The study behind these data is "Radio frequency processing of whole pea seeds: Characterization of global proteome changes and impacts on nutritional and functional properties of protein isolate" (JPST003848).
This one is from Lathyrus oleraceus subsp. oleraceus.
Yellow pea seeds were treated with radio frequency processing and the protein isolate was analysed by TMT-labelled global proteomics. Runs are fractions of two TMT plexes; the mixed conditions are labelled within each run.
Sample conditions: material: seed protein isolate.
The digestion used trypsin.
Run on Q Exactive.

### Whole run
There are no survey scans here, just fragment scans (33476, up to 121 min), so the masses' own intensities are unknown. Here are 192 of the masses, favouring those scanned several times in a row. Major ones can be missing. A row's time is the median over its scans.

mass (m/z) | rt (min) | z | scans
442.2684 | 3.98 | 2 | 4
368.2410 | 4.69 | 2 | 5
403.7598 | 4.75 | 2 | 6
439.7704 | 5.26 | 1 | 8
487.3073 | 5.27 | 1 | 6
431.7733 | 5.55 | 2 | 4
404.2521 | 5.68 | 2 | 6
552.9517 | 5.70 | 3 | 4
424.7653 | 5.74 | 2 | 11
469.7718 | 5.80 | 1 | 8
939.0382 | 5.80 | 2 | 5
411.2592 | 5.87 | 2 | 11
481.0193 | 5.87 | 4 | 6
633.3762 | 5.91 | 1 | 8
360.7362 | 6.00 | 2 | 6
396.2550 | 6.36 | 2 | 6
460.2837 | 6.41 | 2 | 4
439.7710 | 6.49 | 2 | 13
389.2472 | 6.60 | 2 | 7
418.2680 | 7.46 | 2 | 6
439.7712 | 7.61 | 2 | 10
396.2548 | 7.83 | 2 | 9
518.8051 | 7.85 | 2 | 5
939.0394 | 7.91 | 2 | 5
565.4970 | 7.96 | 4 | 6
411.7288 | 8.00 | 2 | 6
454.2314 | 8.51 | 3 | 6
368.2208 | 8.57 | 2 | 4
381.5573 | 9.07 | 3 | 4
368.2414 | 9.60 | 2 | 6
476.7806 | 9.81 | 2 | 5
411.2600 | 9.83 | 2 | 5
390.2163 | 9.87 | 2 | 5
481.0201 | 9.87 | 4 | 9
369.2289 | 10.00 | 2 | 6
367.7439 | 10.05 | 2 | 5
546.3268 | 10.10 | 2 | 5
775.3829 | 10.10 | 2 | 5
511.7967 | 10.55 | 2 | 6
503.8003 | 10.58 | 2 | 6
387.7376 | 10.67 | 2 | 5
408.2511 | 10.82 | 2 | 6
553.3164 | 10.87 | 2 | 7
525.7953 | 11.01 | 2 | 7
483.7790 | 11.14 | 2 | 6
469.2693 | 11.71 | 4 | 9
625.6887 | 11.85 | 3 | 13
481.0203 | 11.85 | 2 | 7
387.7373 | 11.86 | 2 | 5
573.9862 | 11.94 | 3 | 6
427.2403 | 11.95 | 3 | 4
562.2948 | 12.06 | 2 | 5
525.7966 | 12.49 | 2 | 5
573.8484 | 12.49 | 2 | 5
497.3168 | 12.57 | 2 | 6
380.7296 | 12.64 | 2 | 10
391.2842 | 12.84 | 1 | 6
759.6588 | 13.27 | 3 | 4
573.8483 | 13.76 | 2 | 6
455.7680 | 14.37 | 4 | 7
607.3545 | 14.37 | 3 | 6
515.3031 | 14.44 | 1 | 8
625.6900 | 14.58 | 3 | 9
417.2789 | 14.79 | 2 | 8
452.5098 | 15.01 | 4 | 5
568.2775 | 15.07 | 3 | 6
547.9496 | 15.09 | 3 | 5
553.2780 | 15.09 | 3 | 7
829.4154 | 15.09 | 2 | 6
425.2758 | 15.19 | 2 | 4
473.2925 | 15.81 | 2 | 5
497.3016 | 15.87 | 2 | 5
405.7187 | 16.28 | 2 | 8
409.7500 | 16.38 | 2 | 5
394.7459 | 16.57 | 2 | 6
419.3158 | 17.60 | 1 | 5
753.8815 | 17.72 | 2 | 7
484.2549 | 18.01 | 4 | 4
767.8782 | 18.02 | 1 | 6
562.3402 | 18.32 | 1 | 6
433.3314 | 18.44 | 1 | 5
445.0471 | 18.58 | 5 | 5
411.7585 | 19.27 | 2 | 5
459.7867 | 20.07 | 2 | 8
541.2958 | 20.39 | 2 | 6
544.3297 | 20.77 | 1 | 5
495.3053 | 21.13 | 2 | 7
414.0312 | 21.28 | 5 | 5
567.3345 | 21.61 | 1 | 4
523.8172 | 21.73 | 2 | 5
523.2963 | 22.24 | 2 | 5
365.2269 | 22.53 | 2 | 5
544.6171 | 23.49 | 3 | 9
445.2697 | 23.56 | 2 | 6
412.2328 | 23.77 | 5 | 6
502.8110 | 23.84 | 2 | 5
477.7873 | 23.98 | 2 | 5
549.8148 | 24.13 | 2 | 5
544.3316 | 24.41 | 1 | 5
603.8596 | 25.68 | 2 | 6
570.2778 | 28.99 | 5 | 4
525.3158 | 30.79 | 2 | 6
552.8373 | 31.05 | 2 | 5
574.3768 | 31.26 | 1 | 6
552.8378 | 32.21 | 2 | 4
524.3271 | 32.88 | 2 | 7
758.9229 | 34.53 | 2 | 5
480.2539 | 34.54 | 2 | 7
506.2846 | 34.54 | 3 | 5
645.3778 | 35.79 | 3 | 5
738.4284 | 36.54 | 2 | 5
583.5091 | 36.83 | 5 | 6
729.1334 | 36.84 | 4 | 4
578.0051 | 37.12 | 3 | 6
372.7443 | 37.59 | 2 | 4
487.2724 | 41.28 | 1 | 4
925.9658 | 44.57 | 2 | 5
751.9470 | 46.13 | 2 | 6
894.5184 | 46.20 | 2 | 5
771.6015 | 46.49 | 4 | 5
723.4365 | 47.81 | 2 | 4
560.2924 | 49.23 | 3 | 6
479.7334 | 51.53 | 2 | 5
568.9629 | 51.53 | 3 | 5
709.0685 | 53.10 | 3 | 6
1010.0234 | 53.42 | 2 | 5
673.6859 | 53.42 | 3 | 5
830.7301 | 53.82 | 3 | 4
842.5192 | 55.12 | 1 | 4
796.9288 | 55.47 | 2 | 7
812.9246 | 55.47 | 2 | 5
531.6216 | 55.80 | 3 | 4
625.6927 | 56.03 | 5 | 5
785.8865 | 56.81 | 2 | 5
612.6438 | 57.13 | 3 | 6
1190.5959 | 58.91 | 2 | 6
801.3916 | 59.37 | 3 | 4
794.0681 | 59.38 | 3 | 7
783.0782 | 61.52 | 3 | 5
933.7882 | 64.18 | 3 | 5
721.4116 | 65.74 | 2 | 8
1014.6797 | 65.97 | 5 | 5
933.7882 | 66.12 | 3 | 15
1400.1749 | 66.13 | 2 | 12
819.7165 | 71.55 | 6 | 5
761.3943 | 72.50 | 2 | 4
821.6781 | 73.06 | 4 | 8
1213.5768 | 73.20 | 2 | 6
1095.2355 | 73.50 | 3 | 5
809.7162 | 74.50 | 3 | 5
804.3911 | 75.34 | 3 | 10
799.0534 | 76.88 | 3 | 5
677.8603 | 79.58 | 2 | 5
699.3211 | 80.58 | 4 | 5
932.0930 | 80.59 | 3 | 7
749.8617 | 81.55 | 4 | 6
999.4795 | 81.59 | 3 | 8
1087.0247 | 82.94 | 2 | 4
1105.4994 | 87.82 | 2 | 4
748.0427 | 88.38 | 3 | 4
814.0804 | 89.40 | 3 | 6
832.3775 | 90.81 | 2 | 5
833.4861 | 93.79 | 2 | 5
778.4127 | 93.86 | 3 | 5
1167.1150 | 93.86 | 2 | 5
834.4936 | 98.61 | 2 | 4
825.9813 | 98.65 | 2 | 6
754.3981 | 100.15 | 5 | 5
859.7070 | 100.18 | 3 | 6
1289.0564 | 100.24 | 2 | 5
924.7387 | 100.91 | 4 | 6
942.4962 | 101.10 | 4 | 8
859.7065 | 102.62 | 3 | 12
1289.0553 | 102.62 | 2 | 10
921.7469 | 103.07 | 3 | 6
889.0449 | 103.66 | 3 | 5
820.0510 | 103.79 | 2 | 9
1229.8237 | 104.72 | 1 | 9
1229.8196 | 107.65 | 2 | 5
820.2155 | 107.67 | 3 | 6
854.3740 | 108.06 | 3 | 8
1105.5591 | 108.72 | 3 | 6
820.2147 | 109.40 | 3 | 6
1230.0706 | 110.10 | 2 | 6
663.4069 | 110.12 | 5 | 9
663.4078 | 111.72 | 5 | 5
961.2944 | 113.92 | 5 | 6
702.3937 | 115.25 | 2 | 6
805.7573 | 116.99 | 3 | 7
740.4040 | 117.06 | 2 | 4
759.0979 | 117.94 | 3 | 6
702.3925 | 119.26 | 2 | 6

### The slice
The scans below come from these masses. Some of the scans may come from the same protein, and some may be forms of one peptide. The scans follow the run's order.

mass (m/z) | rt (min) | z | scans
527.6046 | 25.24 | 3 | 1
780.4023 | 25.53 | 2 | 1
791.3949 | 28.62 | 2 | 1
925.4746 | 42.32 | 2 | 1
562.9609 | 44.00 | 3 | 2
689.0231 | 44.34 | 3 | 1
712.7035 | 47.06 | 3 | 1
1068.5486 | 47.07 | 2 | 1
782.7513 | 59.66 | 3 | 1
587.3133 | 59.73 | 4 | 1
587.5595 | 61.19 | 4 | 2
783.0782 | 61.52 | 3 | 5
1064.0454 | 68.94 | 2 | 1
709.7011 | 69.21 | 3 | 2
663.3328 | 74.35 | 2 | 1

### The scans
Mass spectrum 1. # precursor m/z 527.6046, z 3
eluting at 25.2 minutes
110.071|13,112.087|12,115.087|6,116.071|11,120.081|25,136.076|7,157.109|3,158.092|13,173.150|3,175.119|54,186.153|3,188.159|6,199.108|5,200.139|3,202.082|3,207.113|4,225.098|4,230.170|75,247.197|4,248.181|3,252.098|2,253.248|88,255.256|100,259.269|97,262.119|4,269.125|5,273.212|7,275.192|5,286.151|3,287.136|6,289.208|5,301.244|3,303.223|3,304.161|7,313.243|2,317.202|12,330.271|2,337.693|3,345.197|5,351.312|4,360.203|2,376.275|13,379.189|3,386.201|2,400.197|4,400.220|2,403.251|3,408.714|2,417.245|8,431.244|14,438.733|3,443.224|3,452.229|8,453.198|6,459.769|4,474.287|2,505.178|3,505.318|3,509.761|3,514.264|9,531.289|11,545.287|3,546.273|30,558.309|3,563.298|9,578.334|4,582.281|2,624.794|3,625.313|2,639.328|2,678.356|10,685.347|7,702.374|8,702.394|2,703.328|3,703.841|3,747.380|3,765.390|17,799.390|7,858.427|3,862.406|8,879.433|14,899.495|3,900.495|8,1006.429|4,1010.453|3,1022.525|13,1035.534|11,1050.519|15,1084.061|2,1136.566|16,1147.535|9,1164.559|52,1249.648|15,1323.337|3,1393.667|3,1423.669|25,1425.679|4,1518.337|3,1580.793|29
Assignment: [TMT6plex]-SNDRNSFNLER
Chance of being right: 0.99
Assigned peaks: {"R-NH3 immonium": 112.087, "F immonium": 120.081, "y1-H2O": 157.109, "y1-NH3": 158.092, "y1": 175.119, "cleaved tag": 230.170, "y2-H2O": 286.151, "y2-NH3": 287.136, "a1": 289.208, "y2": 304.161, "b1": 317.202, "b5-NH3²⁺": 400.197, "y3-NH3": 400.220, "a2": 403.251, "b5²⁺": 408.714, "y3": 417.245, "b2": 431.244, "b6-H2O²⁺": 443.224, "b6²⁺": 452.229, "y8-NH3²⁺": 509.761, "y4-NH3": 514.264, "y4": 531.289, "b3": 546.273, "b9²⁺": 639.328, "y5": 678.356, "b4-NH3": 685.347, "b4": 702.374, "b10²⁺": 703.841, "y6-H2O": 747.380, "y6": 765.390, "b5-NH3": 799.390, "y7-NH3": 862.406, "y7": 879.433, "a7": 1022.525, "y8": 1035.534, "b7": 1050.519, "a8": 1136.566, "b8-NH3": 1147.535, "b8": 1164.559, "precursor": 1580.793}

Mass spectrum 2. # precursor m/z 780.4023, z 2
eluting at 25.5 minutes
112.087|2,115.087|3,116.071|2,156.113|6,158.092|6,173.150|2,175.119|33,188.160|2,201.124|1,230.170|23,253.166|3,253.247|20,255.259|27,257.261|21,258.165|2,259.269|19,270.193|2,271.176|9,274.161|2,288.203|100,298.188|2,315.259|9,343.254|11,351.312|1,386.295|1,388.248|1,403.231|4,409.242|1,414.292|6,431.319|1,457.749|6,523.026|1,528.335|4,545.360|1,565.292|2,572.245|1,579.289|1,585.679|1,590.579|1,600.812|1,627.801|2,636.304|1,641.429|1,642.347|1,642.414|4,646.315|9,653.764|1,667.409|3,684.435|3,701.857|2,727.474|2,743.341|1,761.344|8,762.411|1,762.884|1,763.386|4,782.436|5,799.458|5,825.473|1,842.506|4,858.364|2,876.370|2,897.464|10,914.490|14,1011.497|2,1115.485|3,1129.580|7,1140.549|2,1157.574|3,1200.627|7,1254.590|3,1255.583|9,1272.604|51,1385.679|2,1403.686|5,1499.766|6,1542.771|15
Assignment: [TMT6plex]-LANRDDNEDLR
Chance of being right: 0.99
Assigned peaks: {"R-NH3 immonium": 112.087, "y1-NH3": 158.092, "y1": 175.119, "cleaved tag": 230.170, "y2-H2O": 270.193, "y2-NH3": 271.176, "y2": 288.203, "a1": 315.259, "b1": 343.254, "a2": 386.295, "y3": 403.231, "b2": 414.292, "b6²⁺": 457.749, "b3": 528.335, "b8²⁺": 579.289, "b9-H2O²⁺": 627.801, "y5": 646.315, "b4-NH3": 667.409, "b4": 684.435, "y6": 761.344, "b5-NH3": 782.436, "b5": 799.458, "y7-H2O": 858.364, "y7": 876.370, "b6-NH3": 897.464, "b6": 914.490, "b7-NH3": 1011.497, "a8": 1129.580, "b8-NH3": 1140.549, "b8": 1157.574, "b9-H2O": 1254.590, "b9-NH3": 1255.583, "b9": 1272.604, "b10": 1385.679}

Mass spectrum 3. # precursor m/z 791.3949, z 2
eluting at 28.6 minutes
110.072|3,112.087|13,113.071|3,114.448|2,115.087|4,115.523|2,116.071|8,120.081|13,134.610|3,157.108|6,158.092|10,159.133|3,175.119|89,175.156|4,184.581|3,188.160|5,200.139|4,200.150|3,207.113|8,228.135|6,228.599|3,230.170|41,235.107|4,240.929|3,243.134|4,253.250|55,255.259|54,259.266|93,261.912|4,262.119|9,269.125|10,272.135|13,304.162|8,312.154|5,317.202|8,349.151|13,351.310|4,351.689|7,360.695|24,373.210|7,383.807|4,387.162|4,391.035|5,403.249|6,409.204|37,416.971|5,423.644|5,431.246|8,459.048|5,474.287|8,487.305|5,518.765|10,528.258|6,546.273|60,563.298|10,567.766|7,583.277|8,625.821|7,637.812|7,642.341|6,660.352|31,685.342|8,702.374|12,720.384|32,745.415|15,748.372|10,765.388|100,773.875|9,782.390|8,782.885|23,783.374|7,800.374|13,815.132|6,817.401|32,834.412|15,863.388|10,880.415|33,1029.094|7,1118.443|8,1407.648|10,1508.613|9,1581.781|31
Compared with scan 1, this peptide measures about 0.98 Da heavier. The peaks in common include that scan's b1, b2, b3, b4, y1, y2 and y6. Shifted by that mass, divided by the ion's charge: scan 1's b5²⁺ to 409.204, y7 to 880.415.
Assignment: [TMT6plex]-SNDRN[Deamidated]SFNLER
Chance of being right: 0.99
Assigned peaks: {"R-NH3 immonium": 112.087, "F immonium": 120.081, "y1-H2O": 157.108, "y1-NH3": 158.092, "y1": 175.119, "internal NL-CO": 200.139, "internal SF-CO": 207.113, "internal NL": 228.135, "cleaved tag": 230.170, "internal SF": 235.107, "internal LE": 243.134, "internal FN": 262.119, "internal DR": 272.135, "y2": 304.162, "b1": 317.202, "internal SFN": 349.151, "internal DRN[Deamidated]": 387.162, "a2": 403.249, "b5²⁺": 409.204, "b2": 431.246, "y8²⁺": 518.765, "b3-H2O": 528.258, "b3": 546.273, "y9-NH3²⁺": 567.766, "b8²⁺": 583.277, "y5-H2O": 660.352, "b4-NH3": 685.342, "b4": 702.374, "y6": 765.388, "precursor-H2O²⁺": 782.390, "precursor-NH3²⁺": 782.885, "b5-NH3": 800.374, "b5": 817.401, "y7-NH3": 863.388, "y7": 880.415, "precursor": 1581.781}

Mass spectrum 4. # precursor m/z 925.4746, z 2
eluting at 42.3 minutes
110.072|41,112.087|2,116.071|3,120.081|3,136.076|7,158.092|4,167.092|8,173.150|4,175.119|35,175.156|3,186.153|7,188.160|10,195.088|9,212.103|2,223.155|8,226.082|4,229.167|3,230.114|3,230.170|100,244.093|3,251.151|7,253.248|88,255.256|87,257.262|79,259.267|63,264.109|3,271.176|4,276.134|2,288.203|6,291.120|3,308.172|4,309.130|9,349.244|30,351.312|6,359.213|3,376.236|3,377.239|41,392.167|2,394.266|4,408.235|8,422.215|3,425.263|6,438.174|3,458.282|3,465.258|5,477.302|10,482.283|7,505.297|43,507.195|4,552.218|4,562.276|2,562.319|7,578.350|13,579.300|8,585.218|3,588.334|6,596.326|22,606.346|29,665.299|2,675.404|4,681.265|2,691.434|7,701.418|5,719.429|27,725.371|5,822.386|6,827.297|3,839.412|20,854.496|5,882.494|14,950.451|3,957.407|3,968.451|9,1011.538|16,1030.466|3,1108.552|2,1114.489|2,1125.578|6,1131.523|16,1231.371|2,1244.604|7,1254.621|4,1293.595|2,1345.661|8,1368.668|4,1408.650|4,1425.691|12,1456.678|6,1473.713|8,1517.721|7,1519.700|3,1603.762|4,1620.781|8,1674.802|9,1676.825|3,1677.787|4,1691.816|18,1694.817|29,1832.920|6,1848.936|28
Assignment: [TMT6plex]-FQTLYENENGHIR
Chance of being right: 0.99
Assigned peaks: {"H immonium": 110.072, "R-NH3 immonium": 112.087, "F immonium": 120.081, "Y immonium": 136.076, "y1-NH3": 158.092, "internal GH-CO": 167.092, "y1": 175.119, "internal GH": 195.088, "internal QT-H2O": 212.103, "internal HI-CO": 223.155, "internal EN-H2O": 226.082, "internal QT": 230.114, "cleaved tag": 230.170, "internal EN": 244.093, "internal HI": 251.151, "y2-NH3": 271.176, "y2": 288.203, "internal GHI": 308.172, "internal NGH": 309.130, "a1": 349.244, "b1": 377.239, "y3-NH3": 408.235, "internal NGHI": 422.215, "y3": 425.263, "internal ENGH": 438.174, "y4-NH3": 465.258, "a2": 477.302, "y4": 482.283, "b2": 505.297, "a3": 578.350, "y5-NH3": 579.300, "b3-H2O": 588.334, "y5": 596.326, "b3": 606.346, "a4": 691.434, "b4-H2O": 701.418, "b4": 719.429, "y6": 725.371, "y7-NH3": 822.386, "y7": 839.412, "a5": 854.496, "b5": 882.494, "y8-H2O": 950.451, "y8": 968.451, "b6": 1011.538, "b7-NH3": 1108.552, "y9-NH3": 1114.489, "b7": 1125.578, "y9": 1131.523, "y10": 1244.604, "b8": 1254.621, "y11": 1345.661, "b9": 1368.668, "b10-NH3": 1408.650, "b10": 1425.691, "y12-NH3": 1456.678, "y12": 1473.713}

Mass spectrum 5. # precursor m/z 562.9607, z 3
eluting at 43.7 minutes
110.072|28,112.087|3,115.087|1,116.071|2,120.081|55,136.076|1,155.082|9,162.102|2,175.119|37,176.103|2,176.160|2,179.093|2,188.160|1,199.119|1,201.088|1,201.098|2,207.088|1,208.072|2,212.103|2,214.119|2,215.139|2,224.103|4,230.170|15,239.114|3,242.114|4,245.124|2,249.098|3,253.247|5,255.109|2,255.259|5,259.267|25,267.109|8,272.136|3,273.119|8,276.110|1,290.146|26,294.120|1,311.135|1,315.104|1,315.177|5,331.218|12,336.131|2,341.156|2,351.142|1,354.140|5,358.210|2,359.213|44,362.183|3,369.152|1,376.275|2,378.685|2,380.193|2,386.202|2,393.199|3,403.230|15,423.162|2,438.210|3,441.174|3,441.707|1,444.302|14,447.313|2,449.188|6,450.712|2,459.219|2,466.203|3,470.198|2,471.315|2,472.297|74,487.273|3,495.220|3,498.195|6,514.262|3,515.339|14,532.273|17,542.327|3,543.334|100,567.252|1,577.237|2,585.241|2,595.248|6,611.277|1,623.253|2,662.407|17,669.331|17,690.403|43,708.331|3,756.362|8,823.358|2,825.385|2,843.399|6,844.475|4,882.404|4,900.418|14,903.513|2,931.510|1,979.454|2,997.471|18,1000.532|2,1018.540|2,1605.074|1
Assignment: [TMT6plex]-ELAFPGSSHEIDR
Chance of being right: 0.99
Assigned peaks: {"H immonium": 110.072, "R-NH3 immonium": 112.087, "F immonium": 120.081, "internal PG": 155.082, "y1": 175.119, "internal PGS-H2O": 224.103, "cleaved tag": 230.170, "internal HE-CO": 239.114, "internal PGS": 242.114, "internal HE-H2O": 249.098, "internal HE": 267.109, "y2-H2O": 272.136, "y2-NH3": 273.119, "y2": 290.146, "a1": 331.218, "internal SHE-H2O": 336.131, "internal SHE": 354.140, "b1": 359.213, "internal HEI-H2O": 362.183, "internal GSSH": 369.152, "y6²⁺": 378.685, "internal HEI": 380.193, "y3-NH3": 386.202, "y3": 403.230, "internal SSHE": 441.174, "y8-H2O²⁺": 441.707, "a2": 444.302, "y8²⁺": 450.712, "internal PGSSH": 466.203, "b2": 472.297, "internal HEID": 495.220, "y4-H2O": 514.262, "a3": 515.339, "y4": 532.273, "b3": 543.334, "internal PGSSHE": 595.248, "a4": 662.407, "y5": 669.331, "b4": 690.403, "y6": 756.362, "y7-H2O": 825.385, "y7": 843.399, "b6": 844.475, "y8-H2O": 882.404, "y8": 900.418, "a7": 903.513, "b7": 931.510, "y9-H2O": 979.454, "y9": 997.471, "b8-H2O": 1000.532, "b8": 1018.540}

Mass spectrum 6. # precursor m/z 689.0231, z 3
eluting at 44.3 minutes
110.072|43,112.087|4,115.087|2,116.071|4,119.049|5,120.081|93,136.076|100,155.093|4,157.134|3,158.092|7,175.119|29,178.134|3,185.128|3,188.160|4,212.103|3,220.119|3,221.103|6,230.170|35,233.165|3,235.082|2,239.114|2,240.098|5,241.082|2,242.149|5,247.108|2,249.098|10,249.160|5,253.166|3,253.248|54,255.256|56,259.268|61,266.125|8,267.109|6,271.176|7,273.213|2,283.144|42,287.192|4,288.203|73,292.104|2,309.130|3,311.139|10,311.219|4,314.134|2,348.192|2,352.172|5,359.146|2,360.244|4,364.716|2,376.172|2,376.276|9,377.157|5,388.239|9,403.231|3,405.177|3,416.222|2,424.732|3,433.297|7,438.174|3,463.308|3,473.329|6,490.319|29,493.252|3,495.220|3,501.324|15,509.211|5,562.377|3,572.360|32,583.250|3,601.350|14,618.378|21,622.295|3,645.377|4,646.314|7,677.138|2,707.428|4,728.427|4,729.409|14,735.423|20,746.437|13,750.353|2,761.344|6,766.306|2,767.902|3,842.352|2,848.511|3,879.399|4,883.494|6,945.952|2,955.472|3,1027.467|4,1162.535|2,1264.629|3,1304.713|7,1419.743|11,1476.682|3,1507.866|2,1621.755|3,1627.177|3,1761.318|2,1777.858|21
Relative to scan 2, this peptide measures about 505.26 Da heavier. Recurring here: that scan's y1, y2, y3, y5 and y6. Shifted by that mass: that scan's b1 to 848.511 (b6 here), b5 to 1304.713 (b10 here), b6 to 1419.743 (b11 here), b9 to 1777.858 (b14 here).
Assignment: [TMT6plex]-GTIAYLANRDDNEDLR
Chance of being right: 0.99
Assigned peaks: {"R-NH3 immonium": 112.087, "Y immonium": 136.076, "y1-NH3": 158.092, "y1": 175.119, "cleaved tag": 230.170, "y2-NH3": 271.176, "b1": 287.192, "y2": 288.203, "internal IAY": 348.192, "a2": 360.244, "b2": 388.239, "y3": 403.231, "a3": 473.329, "b3": 501.324, "b4": 572.360, "y5": 646.314, "a5": 707.428, "b5": 735.423, "y6": 761.344, "b6": 848.511, "b10": 1304.713, "b11": 1419.743, "y12-NH3": 1476.682, "b14": 1777.858}

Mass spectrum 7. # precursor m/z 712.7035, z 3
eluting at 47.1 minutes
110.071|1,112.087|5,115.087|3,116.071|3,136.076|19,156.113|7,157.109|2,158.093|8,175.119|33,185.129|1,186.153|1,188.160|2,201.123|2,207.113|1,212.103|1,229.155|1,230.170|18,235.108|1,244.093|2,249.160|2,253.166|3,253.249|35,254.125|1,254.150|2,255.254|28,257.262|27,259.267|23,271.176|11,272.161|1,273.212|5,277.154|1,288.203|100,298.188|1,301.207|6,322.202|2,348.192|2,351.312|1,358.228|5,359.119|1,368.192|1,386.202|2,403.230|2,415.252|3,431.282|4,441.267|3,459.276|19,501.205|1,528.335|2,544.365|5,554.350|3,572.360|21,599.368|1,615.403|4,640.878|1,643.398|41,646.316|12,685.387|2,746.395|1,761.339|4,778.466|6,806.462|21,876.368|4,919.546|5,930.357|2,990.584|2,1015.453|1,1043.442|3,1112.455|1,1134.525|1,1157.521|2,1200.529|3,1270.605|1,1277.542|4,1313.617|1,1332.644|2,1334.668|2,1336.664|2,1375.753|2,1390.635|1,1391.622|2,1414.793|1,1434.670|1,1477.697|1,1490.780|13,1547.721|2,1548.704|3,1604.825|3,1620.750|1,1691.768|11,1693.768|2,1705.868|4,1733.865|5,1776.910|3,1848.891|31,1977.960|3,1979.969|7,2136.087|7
Compared with scan 6, this peptide measures about 71.04 Da heavier. The peaks in common include scan 6's y1, y2, y3, y5 and y6. Moved by the same mass: that scan's b1 to 358.228 (b2 here), b2 to 459.276 (b3 here), b3 to 572.360 (b4 here), b4 to 643.398 (b5 here), b5 to 806.462 (b6 here).
Assignment: [TMT6plex]-AGTIAYLANRDDNEDLR
Chance of being right: 0.99
Assigned peaks: {"R-NH3 immonium": 112.087, "Y immonium": 136.076, "y1-H2O": 157.109, "y1-NH3": 158.093, "y1": 175.119, "internal IA": 185.129, "internal AY-CO": 207.113, "cleaved tag": 230.170, "internal AY": 235.108, "internal NE": 244.093, "internal YL-CO": 249.160, "internal GTI-H2O": 254.150, "y2-NH3": 271.176, "internal GTI": 272.161, "a1": 273.212, "internal YL": 277.154, "y2": 288.203, "b1": 301.207, "internal IAY": 348.192, "b2": 358.228, "internal DNE": 359.119, "y3-NH3": 386.202, "y3": 403.230, "a3": 431.282, "b3-H2O": 441.267, "b3": 459.276, "internal NRDD": 501.205, "a4": 544.365, "b4-H2O": 554.350, "b4": 572.360, "a5": 615.403, "b5": 643.398, "y5": 646.316, "y6": 761.339, "a6": 778.466, "b6": 806.462, "y7": 876.368, "b7": 919.546, "b8": 990.584, "y8-NH3": 1015.453, "y10-NH3": 1200.529, "y11-NH3": 1313.617, "b11": 1375.753, "b12": 1490.780, "y13-NH3": 1547.721, "b13": 1604.825, "a14": 1705.868, "b14": 1733.865, "b15": 1848.891, "precursor": 2136.087}

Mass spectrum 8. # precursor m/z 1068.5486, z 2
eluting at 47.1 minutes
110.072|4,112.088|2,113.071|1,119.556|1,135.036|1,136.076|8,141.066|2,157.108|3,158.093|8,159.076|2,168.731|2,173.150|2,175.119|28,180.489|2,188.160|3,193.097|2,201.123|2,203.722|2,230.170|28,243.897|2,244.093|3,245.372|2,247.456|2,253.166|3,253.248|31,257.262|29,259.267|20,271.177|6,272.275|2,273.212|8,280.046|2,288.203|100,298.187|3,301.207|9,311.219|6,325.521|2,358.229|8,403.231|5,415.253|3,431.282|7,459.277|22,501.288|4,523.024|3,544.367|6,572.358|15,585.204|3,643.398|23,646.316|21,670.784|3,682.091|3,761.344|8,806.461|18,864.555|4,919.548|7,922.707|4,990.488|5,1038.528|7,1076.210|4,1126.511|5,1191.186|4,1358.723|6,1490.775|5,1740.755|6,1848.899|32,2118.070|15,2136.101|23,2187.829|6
Same neutral mass as scan 7, in a different charge state and at about the same time. Recurring here: that scan's b7, b12, b15, y1, y2, y3, y5 and y6.
Assignment: [TMT6plex]-AGTIAYLANRDDNEDLR
Chance of being right: 0.99
Assigned peaks: {"R-NH3 immonium": 112.088, "Y immonium": 136.076, "internal GT-H2O": 141.066, "y1-H2O": 157.108, "y1-NH3": 158.093, "internal GT": 159.076, "y1": 175.119, "cleaved tag": 230.170, "internal NE": 244.093, "y2-NH3": 271.177, "a1": 273.212, "y2": 288.203, "b1": 301.207, "b2": 358.229, "y3": 403.231, "a3": 431.282, "b3": 459.277, "a4": 544.367, "b4": 572.358, "b5": 643.398, "y5": 646.316, "y6": 761.344, "b6": 806.461, "b7": 919.548, "b11-NH3": 1358.723, "b12": 1490.775, "b15": 1848.899, "precursor": 2136.101}

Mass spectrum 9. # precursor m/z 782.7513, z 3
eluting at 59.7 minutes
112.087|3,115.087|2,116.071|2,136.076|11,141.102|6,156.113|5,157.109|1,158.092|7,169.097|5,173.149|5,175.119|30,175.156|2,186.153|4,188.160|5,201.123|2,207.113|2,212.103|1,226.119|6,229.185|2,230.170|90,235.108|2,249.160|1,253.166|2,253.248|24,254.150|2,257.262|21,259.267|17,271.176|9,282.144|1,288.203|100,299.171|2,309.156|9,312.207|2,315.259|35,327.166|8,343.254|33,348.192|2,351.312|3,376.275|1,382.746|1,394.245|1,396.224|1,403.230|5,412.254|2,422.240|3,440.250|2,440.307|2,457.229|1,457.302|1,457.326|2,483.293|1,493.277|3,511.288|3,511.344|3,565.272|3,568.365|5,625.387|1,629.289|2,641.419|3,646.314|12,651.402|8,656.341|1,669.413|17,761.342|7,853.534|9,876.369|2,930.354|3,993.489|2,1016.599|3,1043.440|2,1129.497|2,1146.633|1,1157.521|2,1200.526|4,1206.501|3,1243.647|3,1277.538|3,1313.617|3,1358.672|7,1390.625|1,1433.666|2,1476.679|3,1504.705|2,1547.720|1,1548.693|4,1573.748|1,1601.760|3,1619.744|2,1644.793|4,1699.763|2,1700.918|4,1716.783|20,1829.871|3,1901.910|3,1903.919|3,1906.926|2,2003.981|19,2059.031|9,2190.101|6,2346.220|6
Relative to scan 7, the neutral mass is about 210.14 Da heavier. Recurring here: scan 7's y1, y2, y3, y5, y6 and y7. Moved by the same mass: scan 7's b1 to 511.344 (b3 here), b2 to 568.365 (b4 here), b3 to 669.413 (b5 here), b5 to 853.534 (b7 here), b6 to 1016.599 (b8 here).
Assignment: [TMT6plex]-LPAGTIAYLANRDDNEDLR
Chance of being right: 0.99
Assigned peaks: {"R-NH3 immonium": 112.087, "Y immonium": 136.076, "internal PA-CO": 141.102, "y1-H2O": 157.109, "y1-NH3": 158.092, "internal PA": 169.097, "y1": 175.119, "internal AY-CO": 207.113, "internal PAG": 226.119, "cleaved tag": 230.170, "internal AY": 235.108, "y2-NH3": 271.176, "y2": 288.203, "internal LAN": 299.171, "a1": 315.259, "internal PAGT": 327.166, "b1": 343.254, "internal IAY": 348.192, "y3": 403.230, "internal PAGTI": 440.250, "b2": 440.307, "internal PAGTIA": 511.288, "b3": 511.344, "b4": 568.365, "y5-NH3": 629.289, "a5": 641.419, "y5": 646.314, "b5-H2O": 651.402, "b5": 669.413, "y6": 761.342, "b7": 853.534, "y7": 876.369, "y18-H2O²⁺": 993.489, "b8": 1016.599, "y9-NH3": 1129.497, "y10-NH3": 1200.526, "y11-NH3": 1313.617, "y12-NH3": 1476.679, "y13-NH3": 1547.720, "b14": 1700.918, "y17": 1906.926, "y18": 2003.981, "b17": 2059.031, "precursor": 2346.220}

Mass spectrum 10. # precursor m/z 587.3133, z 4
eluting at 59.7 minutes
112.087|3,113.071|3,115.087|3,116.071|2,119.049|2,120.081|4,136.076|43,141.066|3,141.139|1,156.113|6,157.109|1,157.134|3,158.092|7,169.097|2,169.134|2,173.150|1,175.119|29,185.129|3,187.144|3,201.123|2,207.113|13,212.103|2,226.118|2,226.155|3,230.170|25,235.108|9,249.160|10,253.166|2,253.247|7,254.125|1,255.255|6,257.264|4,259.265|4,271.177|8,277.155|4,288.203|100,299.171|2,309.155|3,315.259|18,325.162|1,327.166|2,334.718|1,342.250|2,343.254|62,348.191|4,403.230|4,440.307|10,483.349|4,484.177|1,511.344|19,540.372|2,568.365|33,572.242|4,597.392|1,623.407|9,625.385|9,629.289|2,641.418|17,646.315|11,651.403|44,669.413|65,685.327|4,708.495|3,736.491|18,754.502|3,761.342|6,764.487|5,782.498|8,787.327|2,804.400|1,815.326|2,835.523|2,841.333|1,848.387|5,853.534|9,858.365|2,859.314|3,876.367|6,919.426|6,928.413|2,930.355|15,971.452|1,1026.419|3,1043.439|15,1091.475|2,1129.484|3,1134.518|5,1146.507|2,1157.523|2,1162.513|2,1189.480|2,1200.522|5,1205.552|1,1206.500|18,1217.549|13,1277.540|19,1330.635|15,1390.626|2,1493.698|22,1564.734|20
Same neutral mass as scan 9, in a different charge state and at about the same time. The peaks in common include that scan's b5, b7, y1, y2, y3, y5, y6 and y7.
Assignment: [TMT6plex]-LPAGTIAYLANRDDNEDLR
Chance of being right: 0.99
Assigned peaks: {"R-NH3 immonium": 112.087, "Y immonium": 136.076, "y1-H2O": 157.109, "internal IA-CO": 157.134, "y1-NH3": 158.092, "internal PA": 169.097, "y1": 175.119, "internal IA": 185.129, "internal AY-CO": 207.113, "internal PAG": 226.118, "cleaved tag": 230.170, "internal AY": 235.108, "internal YL-CO": 249.160, "y2-NH3": 271.177, "internal YL": 277.155, "y2": 288.203, "internal LAN": 299.171, "a1": 315.259, "internal PAGT": 327.166, "b1": 343.254, "internal IAY": 348.191, "y3": 403.230, "b2": 440.307, "a3": 483.349, "b3": 511.344, "a4": 540.372, "b4": 568.365, "y5-NH3": 629.289, "a5": 641.418, "y5": 646.315, "b5-H2O": 651.403, "b5": 669.413, "a6": 754.502, "y6": 761.342, "b6-H2O": 764.487, "b6": 782.498, "b7-H2O": 835.523, "b7": 853.534, "y7-H2O": 858.365, "y7": 876.367, "y9-NH3": 1129.484, "y9": 1146.507, "y10-NH3": 1200.522, "y10": 1217.549, "y11": 1330.635, "y12": 1493.698, "y13": 1564.734}

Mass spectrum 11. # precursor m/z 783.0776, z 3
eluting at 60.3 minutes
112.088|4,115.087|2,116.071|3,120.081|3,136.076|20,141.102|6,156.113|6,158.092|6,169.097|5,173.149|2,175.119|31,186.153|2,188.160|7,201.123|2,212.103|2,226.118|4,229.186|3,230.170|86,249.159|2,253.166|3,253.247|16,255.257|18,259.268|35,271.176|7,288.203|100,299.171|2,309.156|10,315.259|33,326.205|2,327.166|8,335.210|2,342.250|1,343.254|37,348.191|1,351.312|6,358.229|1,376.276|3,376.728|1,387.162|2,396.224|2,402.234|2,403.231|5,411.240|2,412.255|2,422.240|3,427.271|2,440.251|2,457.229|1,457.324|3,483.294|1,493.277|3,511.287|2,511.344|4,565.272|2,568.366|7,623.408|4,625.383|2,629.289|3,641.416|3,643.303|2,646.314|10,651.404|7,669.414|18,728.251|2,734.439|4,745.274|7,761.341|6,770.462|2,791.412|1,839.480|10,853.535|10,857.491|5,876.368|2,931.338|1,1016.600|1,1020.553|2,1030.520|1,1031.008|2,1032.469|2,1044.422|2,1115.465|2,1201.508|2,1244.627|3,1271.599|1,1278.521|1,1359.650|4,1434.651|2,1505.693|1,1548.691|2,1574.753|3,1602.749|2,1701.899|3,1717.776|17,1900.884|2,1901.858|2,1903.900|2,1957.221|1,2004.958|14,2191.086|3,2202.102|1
Compared with scan 9, this peptide measures about 0.98 Da heavier. The peaks in common include scan 9's b7, b8, y1, y2, y3, y5, y6 and y7. Shifted by that mass: scan 9's b14 to 1701.899, y18 to 2004.958.
Assignment: [TMT6plex]-LPAGTIAYLAN[Deamidated]RDDNEDLR
Chance of being right: 0.95
Assigned peaks: {"R-NH3 immonium": 112.088, "Y immonium": 136.076, "internal PA-CO": 141.102, "y1-NH3": 158.092, "internal PA": 169.097, "y1": 175.119, "internal PAG": 226.118, "cleaved tag": 230.170, "y2-NH3": 271.176, "y2": 288.203, "a1": 315.259, "internal PAGT": 327.166, "b1": 343.254, "internal IAY": 348.191, "internal N[Deamidated]RD": 387.162, "y3": 403.231, "internal PAGTI": 440.251, "internal PAGTIA": 511.287, "b3": 511.344, "b4": 568.366, "y5-NH3": 629.289, "a5": 641.416, "y5": 646.314, "b5-H2O": 651.404, "b5": 669.414, "y6": 761.341, "b7": 853.535, "y7": 876.368, "b8": 1016.600, "b17²⁺": 1030.520, "y8": 1032.469, "y10-NH3": 1201.508, "y13-NH3": 1548.691, "b14": 1701.899, "y18": 2004.958}

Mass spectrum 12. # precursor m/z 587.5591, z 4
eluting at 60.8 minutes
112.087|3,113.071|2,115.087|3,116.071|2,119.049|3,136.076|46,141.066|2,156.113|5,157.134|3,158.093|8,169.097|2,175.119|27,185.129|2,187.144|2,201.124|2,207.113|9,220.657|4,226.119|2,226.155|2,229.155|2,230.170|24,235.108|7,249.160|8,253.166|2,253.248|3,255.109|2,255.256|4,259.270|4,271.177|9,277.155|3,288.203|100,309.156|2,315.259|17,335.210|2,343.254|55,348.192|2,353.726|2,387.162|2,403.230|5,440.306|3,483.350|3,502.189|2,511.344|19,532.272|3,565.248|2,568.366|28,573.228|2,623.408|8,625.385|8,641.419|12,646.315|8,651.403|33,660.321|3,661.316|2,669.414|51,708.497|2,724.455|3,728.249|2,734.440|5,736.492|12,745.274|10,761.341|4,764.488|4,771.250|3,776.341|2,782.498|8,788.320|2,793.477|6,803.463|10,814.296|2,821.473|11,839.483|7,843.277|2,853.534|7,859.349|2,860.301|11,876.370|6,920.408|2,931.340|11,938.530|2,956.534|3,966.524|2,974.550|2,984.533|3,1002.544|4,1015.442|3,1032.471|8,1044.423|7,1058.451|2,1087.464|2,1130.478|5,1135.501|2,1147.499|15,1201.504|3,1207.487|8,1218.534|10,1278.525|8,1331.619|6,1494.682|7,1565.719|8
Same neutral mass as scan 11, in a different charge state and at about the same time. Shared peaks include that scan's b7, y1, y2, y3, y5, y6, y7 and y8.
Assignment: [TMT6plex]-LPAGTIAYLAN[Deamidated]RDDNEDLR
Chance of being right: 0.85
Next best: [TMT6plex]-LPAGTIAYLANR[Deamidated]DDNEDLR (prob. 0.15)
Assigned peaks (first sequence): {"R-NH3 immonium": 112.087, "Y immonium": 136.076, "internal IA-CO": 157.134, "y1-NH3": 158.093, "internal PA": 169.097, "y1": 175.119, "internal IA": 185.129, "internal AY-CO": 207.113, "internal PAG": 226.119, "cleaved tag": 230.170, "internal AY": 235.108, "internal YL-CO": 249.160, "y2-NH3": 271.177, "internal YL": 277.155, "y2": 288.203, "a1": 315.259, "b1": 343.254, "internal IAY": 348.192, "internal N[Deamidated]RD": 387.162, "y3": 403.230, "b2": 440.306, "a3": 483.350, "internal N[Deamidated]RDD": 502.189, "b3": 511.344, "y4": 532.272, "y9-H2O²⁺": 565.248, "b4": 568.366, "a5": 641.419, "y5": 646.315, "b5-H2O": 651.403, "b5": 669.414, "y6": 761.341, "b6-H2O": 764.488, "b6": 782.498, "b7": 853.534, "y7-NH3": 859.349, "y7": 876.370, "y8-NH3": 1015.442, "y8": 1032.471, "y9-NH3": 1130.478, "y9": 1147.499, "y10-NH3": 1201.504, "y10": 1218.534, "y11": 1331.619, "y12": 1494.682, "y13": 1565.719}

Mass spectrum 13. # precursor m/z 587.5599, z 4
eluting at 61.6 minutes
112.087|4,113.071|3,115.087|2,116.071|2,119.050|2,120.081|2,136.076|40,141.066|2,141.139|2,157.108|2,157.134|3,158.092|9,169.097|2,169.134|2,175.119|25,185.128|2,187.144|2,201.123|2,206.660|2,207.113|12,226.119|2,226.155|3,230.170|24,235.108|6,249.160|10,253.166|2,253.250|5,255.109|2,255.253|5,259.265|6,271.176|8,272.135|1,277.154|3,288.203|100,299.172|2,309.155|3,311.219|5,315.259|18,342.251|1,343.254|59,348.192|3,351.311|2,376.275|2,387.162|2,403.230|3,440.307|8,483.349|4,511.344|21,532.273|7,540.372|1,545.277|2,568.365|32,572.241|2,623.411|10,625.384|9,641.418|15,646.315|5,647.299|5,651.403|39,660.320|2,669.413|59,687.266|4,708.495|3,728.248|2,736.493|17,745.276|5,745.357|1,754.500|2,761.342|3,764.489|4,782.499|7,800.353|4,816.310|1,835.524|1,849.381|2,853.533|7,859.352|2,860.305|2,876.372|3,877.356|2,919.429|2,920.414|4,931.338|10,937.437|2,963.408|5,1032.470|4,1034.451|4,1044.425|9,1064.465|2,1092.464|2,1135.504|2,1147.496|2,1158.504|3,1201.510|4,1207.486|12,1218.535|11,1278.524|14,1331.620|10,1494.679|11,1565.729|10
Same neutral mass as scan 11, at another charge. Shared peaks include scan 11's b7, y1, y2, y3, y5, y6, y7 and y8.
Assignment: [TMT6plex]-LPAGTIAYLAN[Deamidated]RDDNEDLR
Chance of being right: 0.95
Assigned peaks: {"R-NH3 immonium": 112.087, "Y immonium": 136.076, "y1-H2O": 157.108, "internal IA-CO": 157.134, "y1-NH3": 158.092, "internal PA": 169.097, "y1": 175.119, "internal IA": 185.128, "internal AY-CO": 207.113, "internal PAG": 226.119, "cleaved tag": 230.170, "internal AY": 235.108, "internal YL-CO": 249.160, "y2-NH3": 271.176, "internal N[Deamidated]R": 272.135, "internal YL": 277.154, "y2": 288.203, "a1": 315.259, "b1": 343.254, "internal IAY": 348.192, "internal N[Deamidated]RD": 387.162, "y3": 403.230, "b2": 440.307, "a3": 483.349, "b3": 511.344, "y4": 532.273, "a4": 540.372, "b4": 568.365, "a5": 641.418, "y5": 646.315, "b5-H2O": 651.403, "b5": 669.413, "a6": 754.500, "y6": 761.342, "b6-H2O": 764.489, "b6": 782.499, "b7-H2O": 835.524, "b7": 853.533, "y7": 876.372, "y8": 1032.470, "y9": 1147.496, "y10-NH3": 1201.510, "y10": 1218.535, "y11": 1331.620, "y12": 1494.679, "y13": 1565.729}

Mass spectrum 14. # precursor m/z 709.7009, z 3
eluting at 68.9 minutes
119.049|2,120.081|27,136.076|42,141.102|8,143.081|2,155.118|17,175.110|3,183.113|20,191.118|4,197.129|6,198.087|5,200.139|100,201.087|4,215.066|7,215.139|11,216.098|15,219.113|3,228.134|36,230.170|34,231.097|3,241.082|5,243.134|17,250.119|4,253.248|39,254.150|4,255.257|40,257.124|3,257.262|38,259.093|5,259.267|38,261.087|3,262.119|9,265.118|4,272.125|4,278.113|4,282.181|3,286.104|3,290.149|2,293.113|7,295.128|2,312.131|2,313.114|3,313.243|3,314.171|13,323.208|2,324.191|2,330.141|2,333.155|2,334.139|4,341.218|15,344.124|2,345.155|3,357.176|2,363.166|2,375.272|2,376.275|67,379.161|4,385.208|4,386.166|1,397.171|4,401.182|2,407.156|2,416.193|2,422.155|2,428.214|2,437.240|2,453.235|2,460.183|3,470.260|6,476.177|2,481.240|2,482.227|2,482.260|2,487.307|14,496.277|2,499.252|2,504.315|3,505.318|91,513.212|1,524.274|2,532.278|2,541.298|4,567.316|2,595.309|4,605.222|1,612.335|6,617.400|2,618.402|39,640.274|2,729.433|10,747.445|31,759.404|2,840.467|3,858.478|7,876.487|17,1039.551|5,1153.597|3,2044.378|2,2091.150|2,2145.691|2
Assignment: NILEAAFNTNYEEIEK[TMT6plex]
Chance of being right: 0.99
Assigned peaks: {"F immonium": 120.081, "Y immonium": 136.076, "internal AA": 143.081, "internal AF-CO": 191.118, "internal NT-H2O": 198.087, "a2": 200.139, "internal EA": 201.087, "internal LE-CO": 215.139, "internal NT": 216.098, "internal AF": 219.113, "b2": 228.134, "cleaved tag": 230.170, "internal EE-CO": 231.097, "internal EE-H2O": 241.082, "internal LE": 243.134, "internal NY-CO": 250.119, "internal EE": 259.093, "internal FN": 262.119, "internal YE-CO": 265.118, "internal EAA": 272.125, "internal NY": 278.113, "internal AAF": 290.149, "internal YE": 293.113, "internal NTN-H2O": 312.131, "internal LEA": 314.171, "b3-H2O": 323.208, "b3-NH3": 324.191, "internal NTN": 330.141, "internal AFN": 333.155, "b3": 341.218, "internal FNT-H2O": 345.155, "internal FNT": 363.166, "y1": 376.275, "internal TNY": 379.161, "internal LEAA": 385.208, "internal NYE": 407.156, "internal YEE": 422.155, "b4-NH3": 453.235, "b4": 470.260, "y2-H2O": 487.307, "y2": 505.318, "b5-NH3": 524.274, "b5": 541.298, "b6-NH3": 595.309, "b6": 612.335, "y3": 618.402, "y4-H2O": 729.433, "y4": 747.445, "b7": 759.404, "y5-H2O": 858.478, "y5": 876.487, "y6": 1039.551, "y7": 1153.597}

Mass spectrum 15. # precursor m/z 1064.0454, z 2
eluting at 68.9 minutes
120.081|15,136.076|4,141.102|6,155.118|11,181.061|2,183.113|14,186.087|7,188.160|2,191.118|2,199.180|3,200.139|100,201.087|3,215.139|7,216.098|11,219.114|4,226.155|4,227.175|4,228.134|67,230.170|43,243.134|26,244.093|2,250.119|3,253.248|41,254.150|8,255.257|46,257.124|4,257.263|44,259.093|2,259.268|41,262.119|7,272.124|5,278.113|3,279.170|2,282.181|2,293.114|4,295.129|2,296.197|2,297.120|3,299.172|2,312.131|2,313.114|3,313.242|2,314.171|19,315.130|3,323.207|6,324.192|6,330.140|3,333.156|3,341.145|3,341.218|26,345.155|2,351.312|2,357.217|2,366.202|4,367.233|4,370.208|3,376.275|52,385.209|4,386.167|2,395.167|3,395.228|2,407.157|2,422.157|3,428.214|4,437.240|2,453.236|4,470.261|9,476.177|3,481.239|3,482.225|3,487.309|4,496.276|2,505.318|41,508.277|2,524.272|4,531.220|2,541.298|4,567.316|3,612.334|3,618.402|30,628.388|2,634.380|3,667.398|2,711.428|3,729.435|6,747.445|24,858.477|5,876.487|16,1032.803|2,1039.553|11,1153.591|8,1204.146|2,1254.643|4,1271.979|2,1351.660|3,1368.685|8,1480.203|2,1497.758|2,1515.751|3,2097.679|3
Same neutral mass as scan 14, at another charge and at about the same time. Shared peaks include scan 14's b6, y1, y2, y3, y4, y5, y6 and y7.
Assignment: NILEAAFNTNYEEIEK[TMT6plex]
Chance of being right: 0.99
Assigned peaks: {"F immonium": 120.081, "Y immonium": 136.076, "internal AF-CO": 191.118, "internal IL-CO": 199.180, "a2": 200.139, "internal EA": 201.087, "internal LE-CO": 215.139, "internal NT": 216.098, "internal AF": 219.114, "internal IL": 227.175, "b2": 228.134, "cleaved tag": 230.170, "internal LE": 243.134, "internal NY-CO": 250.119, "internal EE": 259.093, "internal FN": 262.119, "internal EAA": 272.124, "internal NY": 278.113, "internal YE": 293.114, "internal NTN-H2O": 312.131, "internal LEA": 314.171, "b3-H2O": 323.207, "b3-NH3": 324.192, "internal NTN": 330.140, "internal AFN": 333.156, "b3": 341.218, "y1": 376.275, "internal LEAA": 385.209, "internal NYE": 407.157, "internal YEE": 422.157, "b4-NH3": 453.236, "b4": 470.261, "y2-H2O": 487.309, "y2": 505.318, "b5-NH3": 524.272, "b5": 541.298, "b6": 612.334, "y3": 618.402, "y4-H2O": 729.435, "y4": 747.445, "y5-H2O": 858.477, "y5": 876.487, "y6": 1039.553, "y7": 1153.591, "y8": 1254.643, "y9-NH3": 1351.660, "y9": 1368.685, "y10": 1515.751}

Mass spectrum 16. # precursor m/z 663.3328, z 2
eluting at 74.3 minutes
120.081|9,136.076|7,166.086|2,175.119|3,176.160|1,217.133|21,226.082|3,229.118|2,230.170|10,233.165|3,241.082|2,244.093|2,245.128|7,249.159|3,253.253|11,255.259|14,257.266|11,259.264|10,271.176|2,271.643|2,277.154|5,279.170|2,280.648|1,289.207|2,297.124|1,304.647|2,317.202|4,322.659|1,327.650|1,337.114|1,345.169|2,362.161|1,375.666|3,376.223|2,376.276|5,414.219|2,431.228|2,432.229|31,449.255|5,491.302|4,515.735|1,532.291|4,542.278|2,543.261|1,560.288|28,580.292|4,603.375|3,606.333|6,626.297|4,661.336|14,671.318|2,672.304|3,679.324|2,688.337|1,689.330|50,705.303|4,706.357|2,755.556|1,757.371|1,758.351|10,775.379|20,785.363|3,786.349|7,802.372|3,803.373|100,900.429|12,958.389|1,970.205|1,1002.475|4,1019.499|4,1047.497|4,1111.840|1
Assignment: [TMT6plex]-SDQENPFIF
Chance of being right: 0.99
Assigned peaks: {"F immonium": 120.081, "y1": 166.086, "internal PF-CO": 217.133, "cleaved tag": 230.170, "internal DQ": 244.093, "internal PF": 245.128, "y2": 279.170, "a1": 289.207, "b1": 317.202, "b2-H2O": 414.219, "b2": 432.229, "a3": 532.291, "b3-H2O": 542.278, "b3-NH3": 543.261, "b3": 560.288, "a4": 661.336, "b4-H2O": 671.318, "b4-NH3": 672.304, "b4": 689.330, "a5": 775.379, "b5-H2O": 785.363, "b5-NH3": 786.349, "b5": 803.373, "b6": 900.429, "a7": 1019.499, "b7": 1047.497}

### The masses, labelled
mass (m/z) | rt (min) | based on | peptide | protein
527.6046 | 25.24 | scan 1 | [TMT6plex]-SNDRNSFNLER | vc-2
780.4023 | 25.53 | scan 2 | [TMT6plex]-LANRDDNEDLR | vc-2
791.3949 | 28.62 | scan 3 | [TMT6plex]-SNDRN[Deamidated]SFNLER | vc-2
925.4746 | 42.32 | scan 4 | [TMT6plex]-FQTLYENENGHIR | a variant or close relative of vc-2
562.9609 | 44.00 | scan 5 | [TMT6plex]-ELAFPGSSHEIDR | a variant or close relative of vc-2
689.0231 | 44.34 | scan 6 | [TMT6plex]-GTIAYLANRDDNEDLR | vc-2
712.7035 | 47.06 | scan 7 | [TMT6plex]-AGTIAYLANRDDNEDLR | vc-2
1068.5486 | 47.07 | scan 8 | [TMT6plex]-AGTIAYLANRDDNEDLR | vc-2
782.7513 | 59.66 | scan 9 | [TMT6plex]-LPAGTIAYLANRDDNEDLR | vc-2
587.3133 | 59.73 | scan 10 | [TMT6plex]-LPAGTIAYLANRDDNEDLR | vc-2
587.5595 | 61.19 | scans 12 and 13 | [TMT6plex]-LPAGTIAYLAN[Deamidated]RDDNEDLR | vc-2
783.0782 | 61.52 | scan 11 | [TMT6plex]-LPAGTIAYLAN[Deamidated]RDDNEDLR | vc-2
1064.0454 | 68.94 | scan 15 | NILEAAFNTNYEEIEK[TMT6plex] | vc-2
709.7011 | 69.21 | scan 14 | NILEAAFNTNYEEIEK[TMT6plex] | vc-2
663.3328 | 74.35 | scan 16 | [TMT6plex]-SDQENPFIF | a variant or close relative of vc-2

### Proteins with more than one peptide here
- Scans 1, 2, 3, 4, 5, 6, 7, 8, 9, 10, 11, 12, 13, 14, 15 and 16: 9 peptides of Vicilin 47k (vc-2, D3VNE0) or of its close relatives.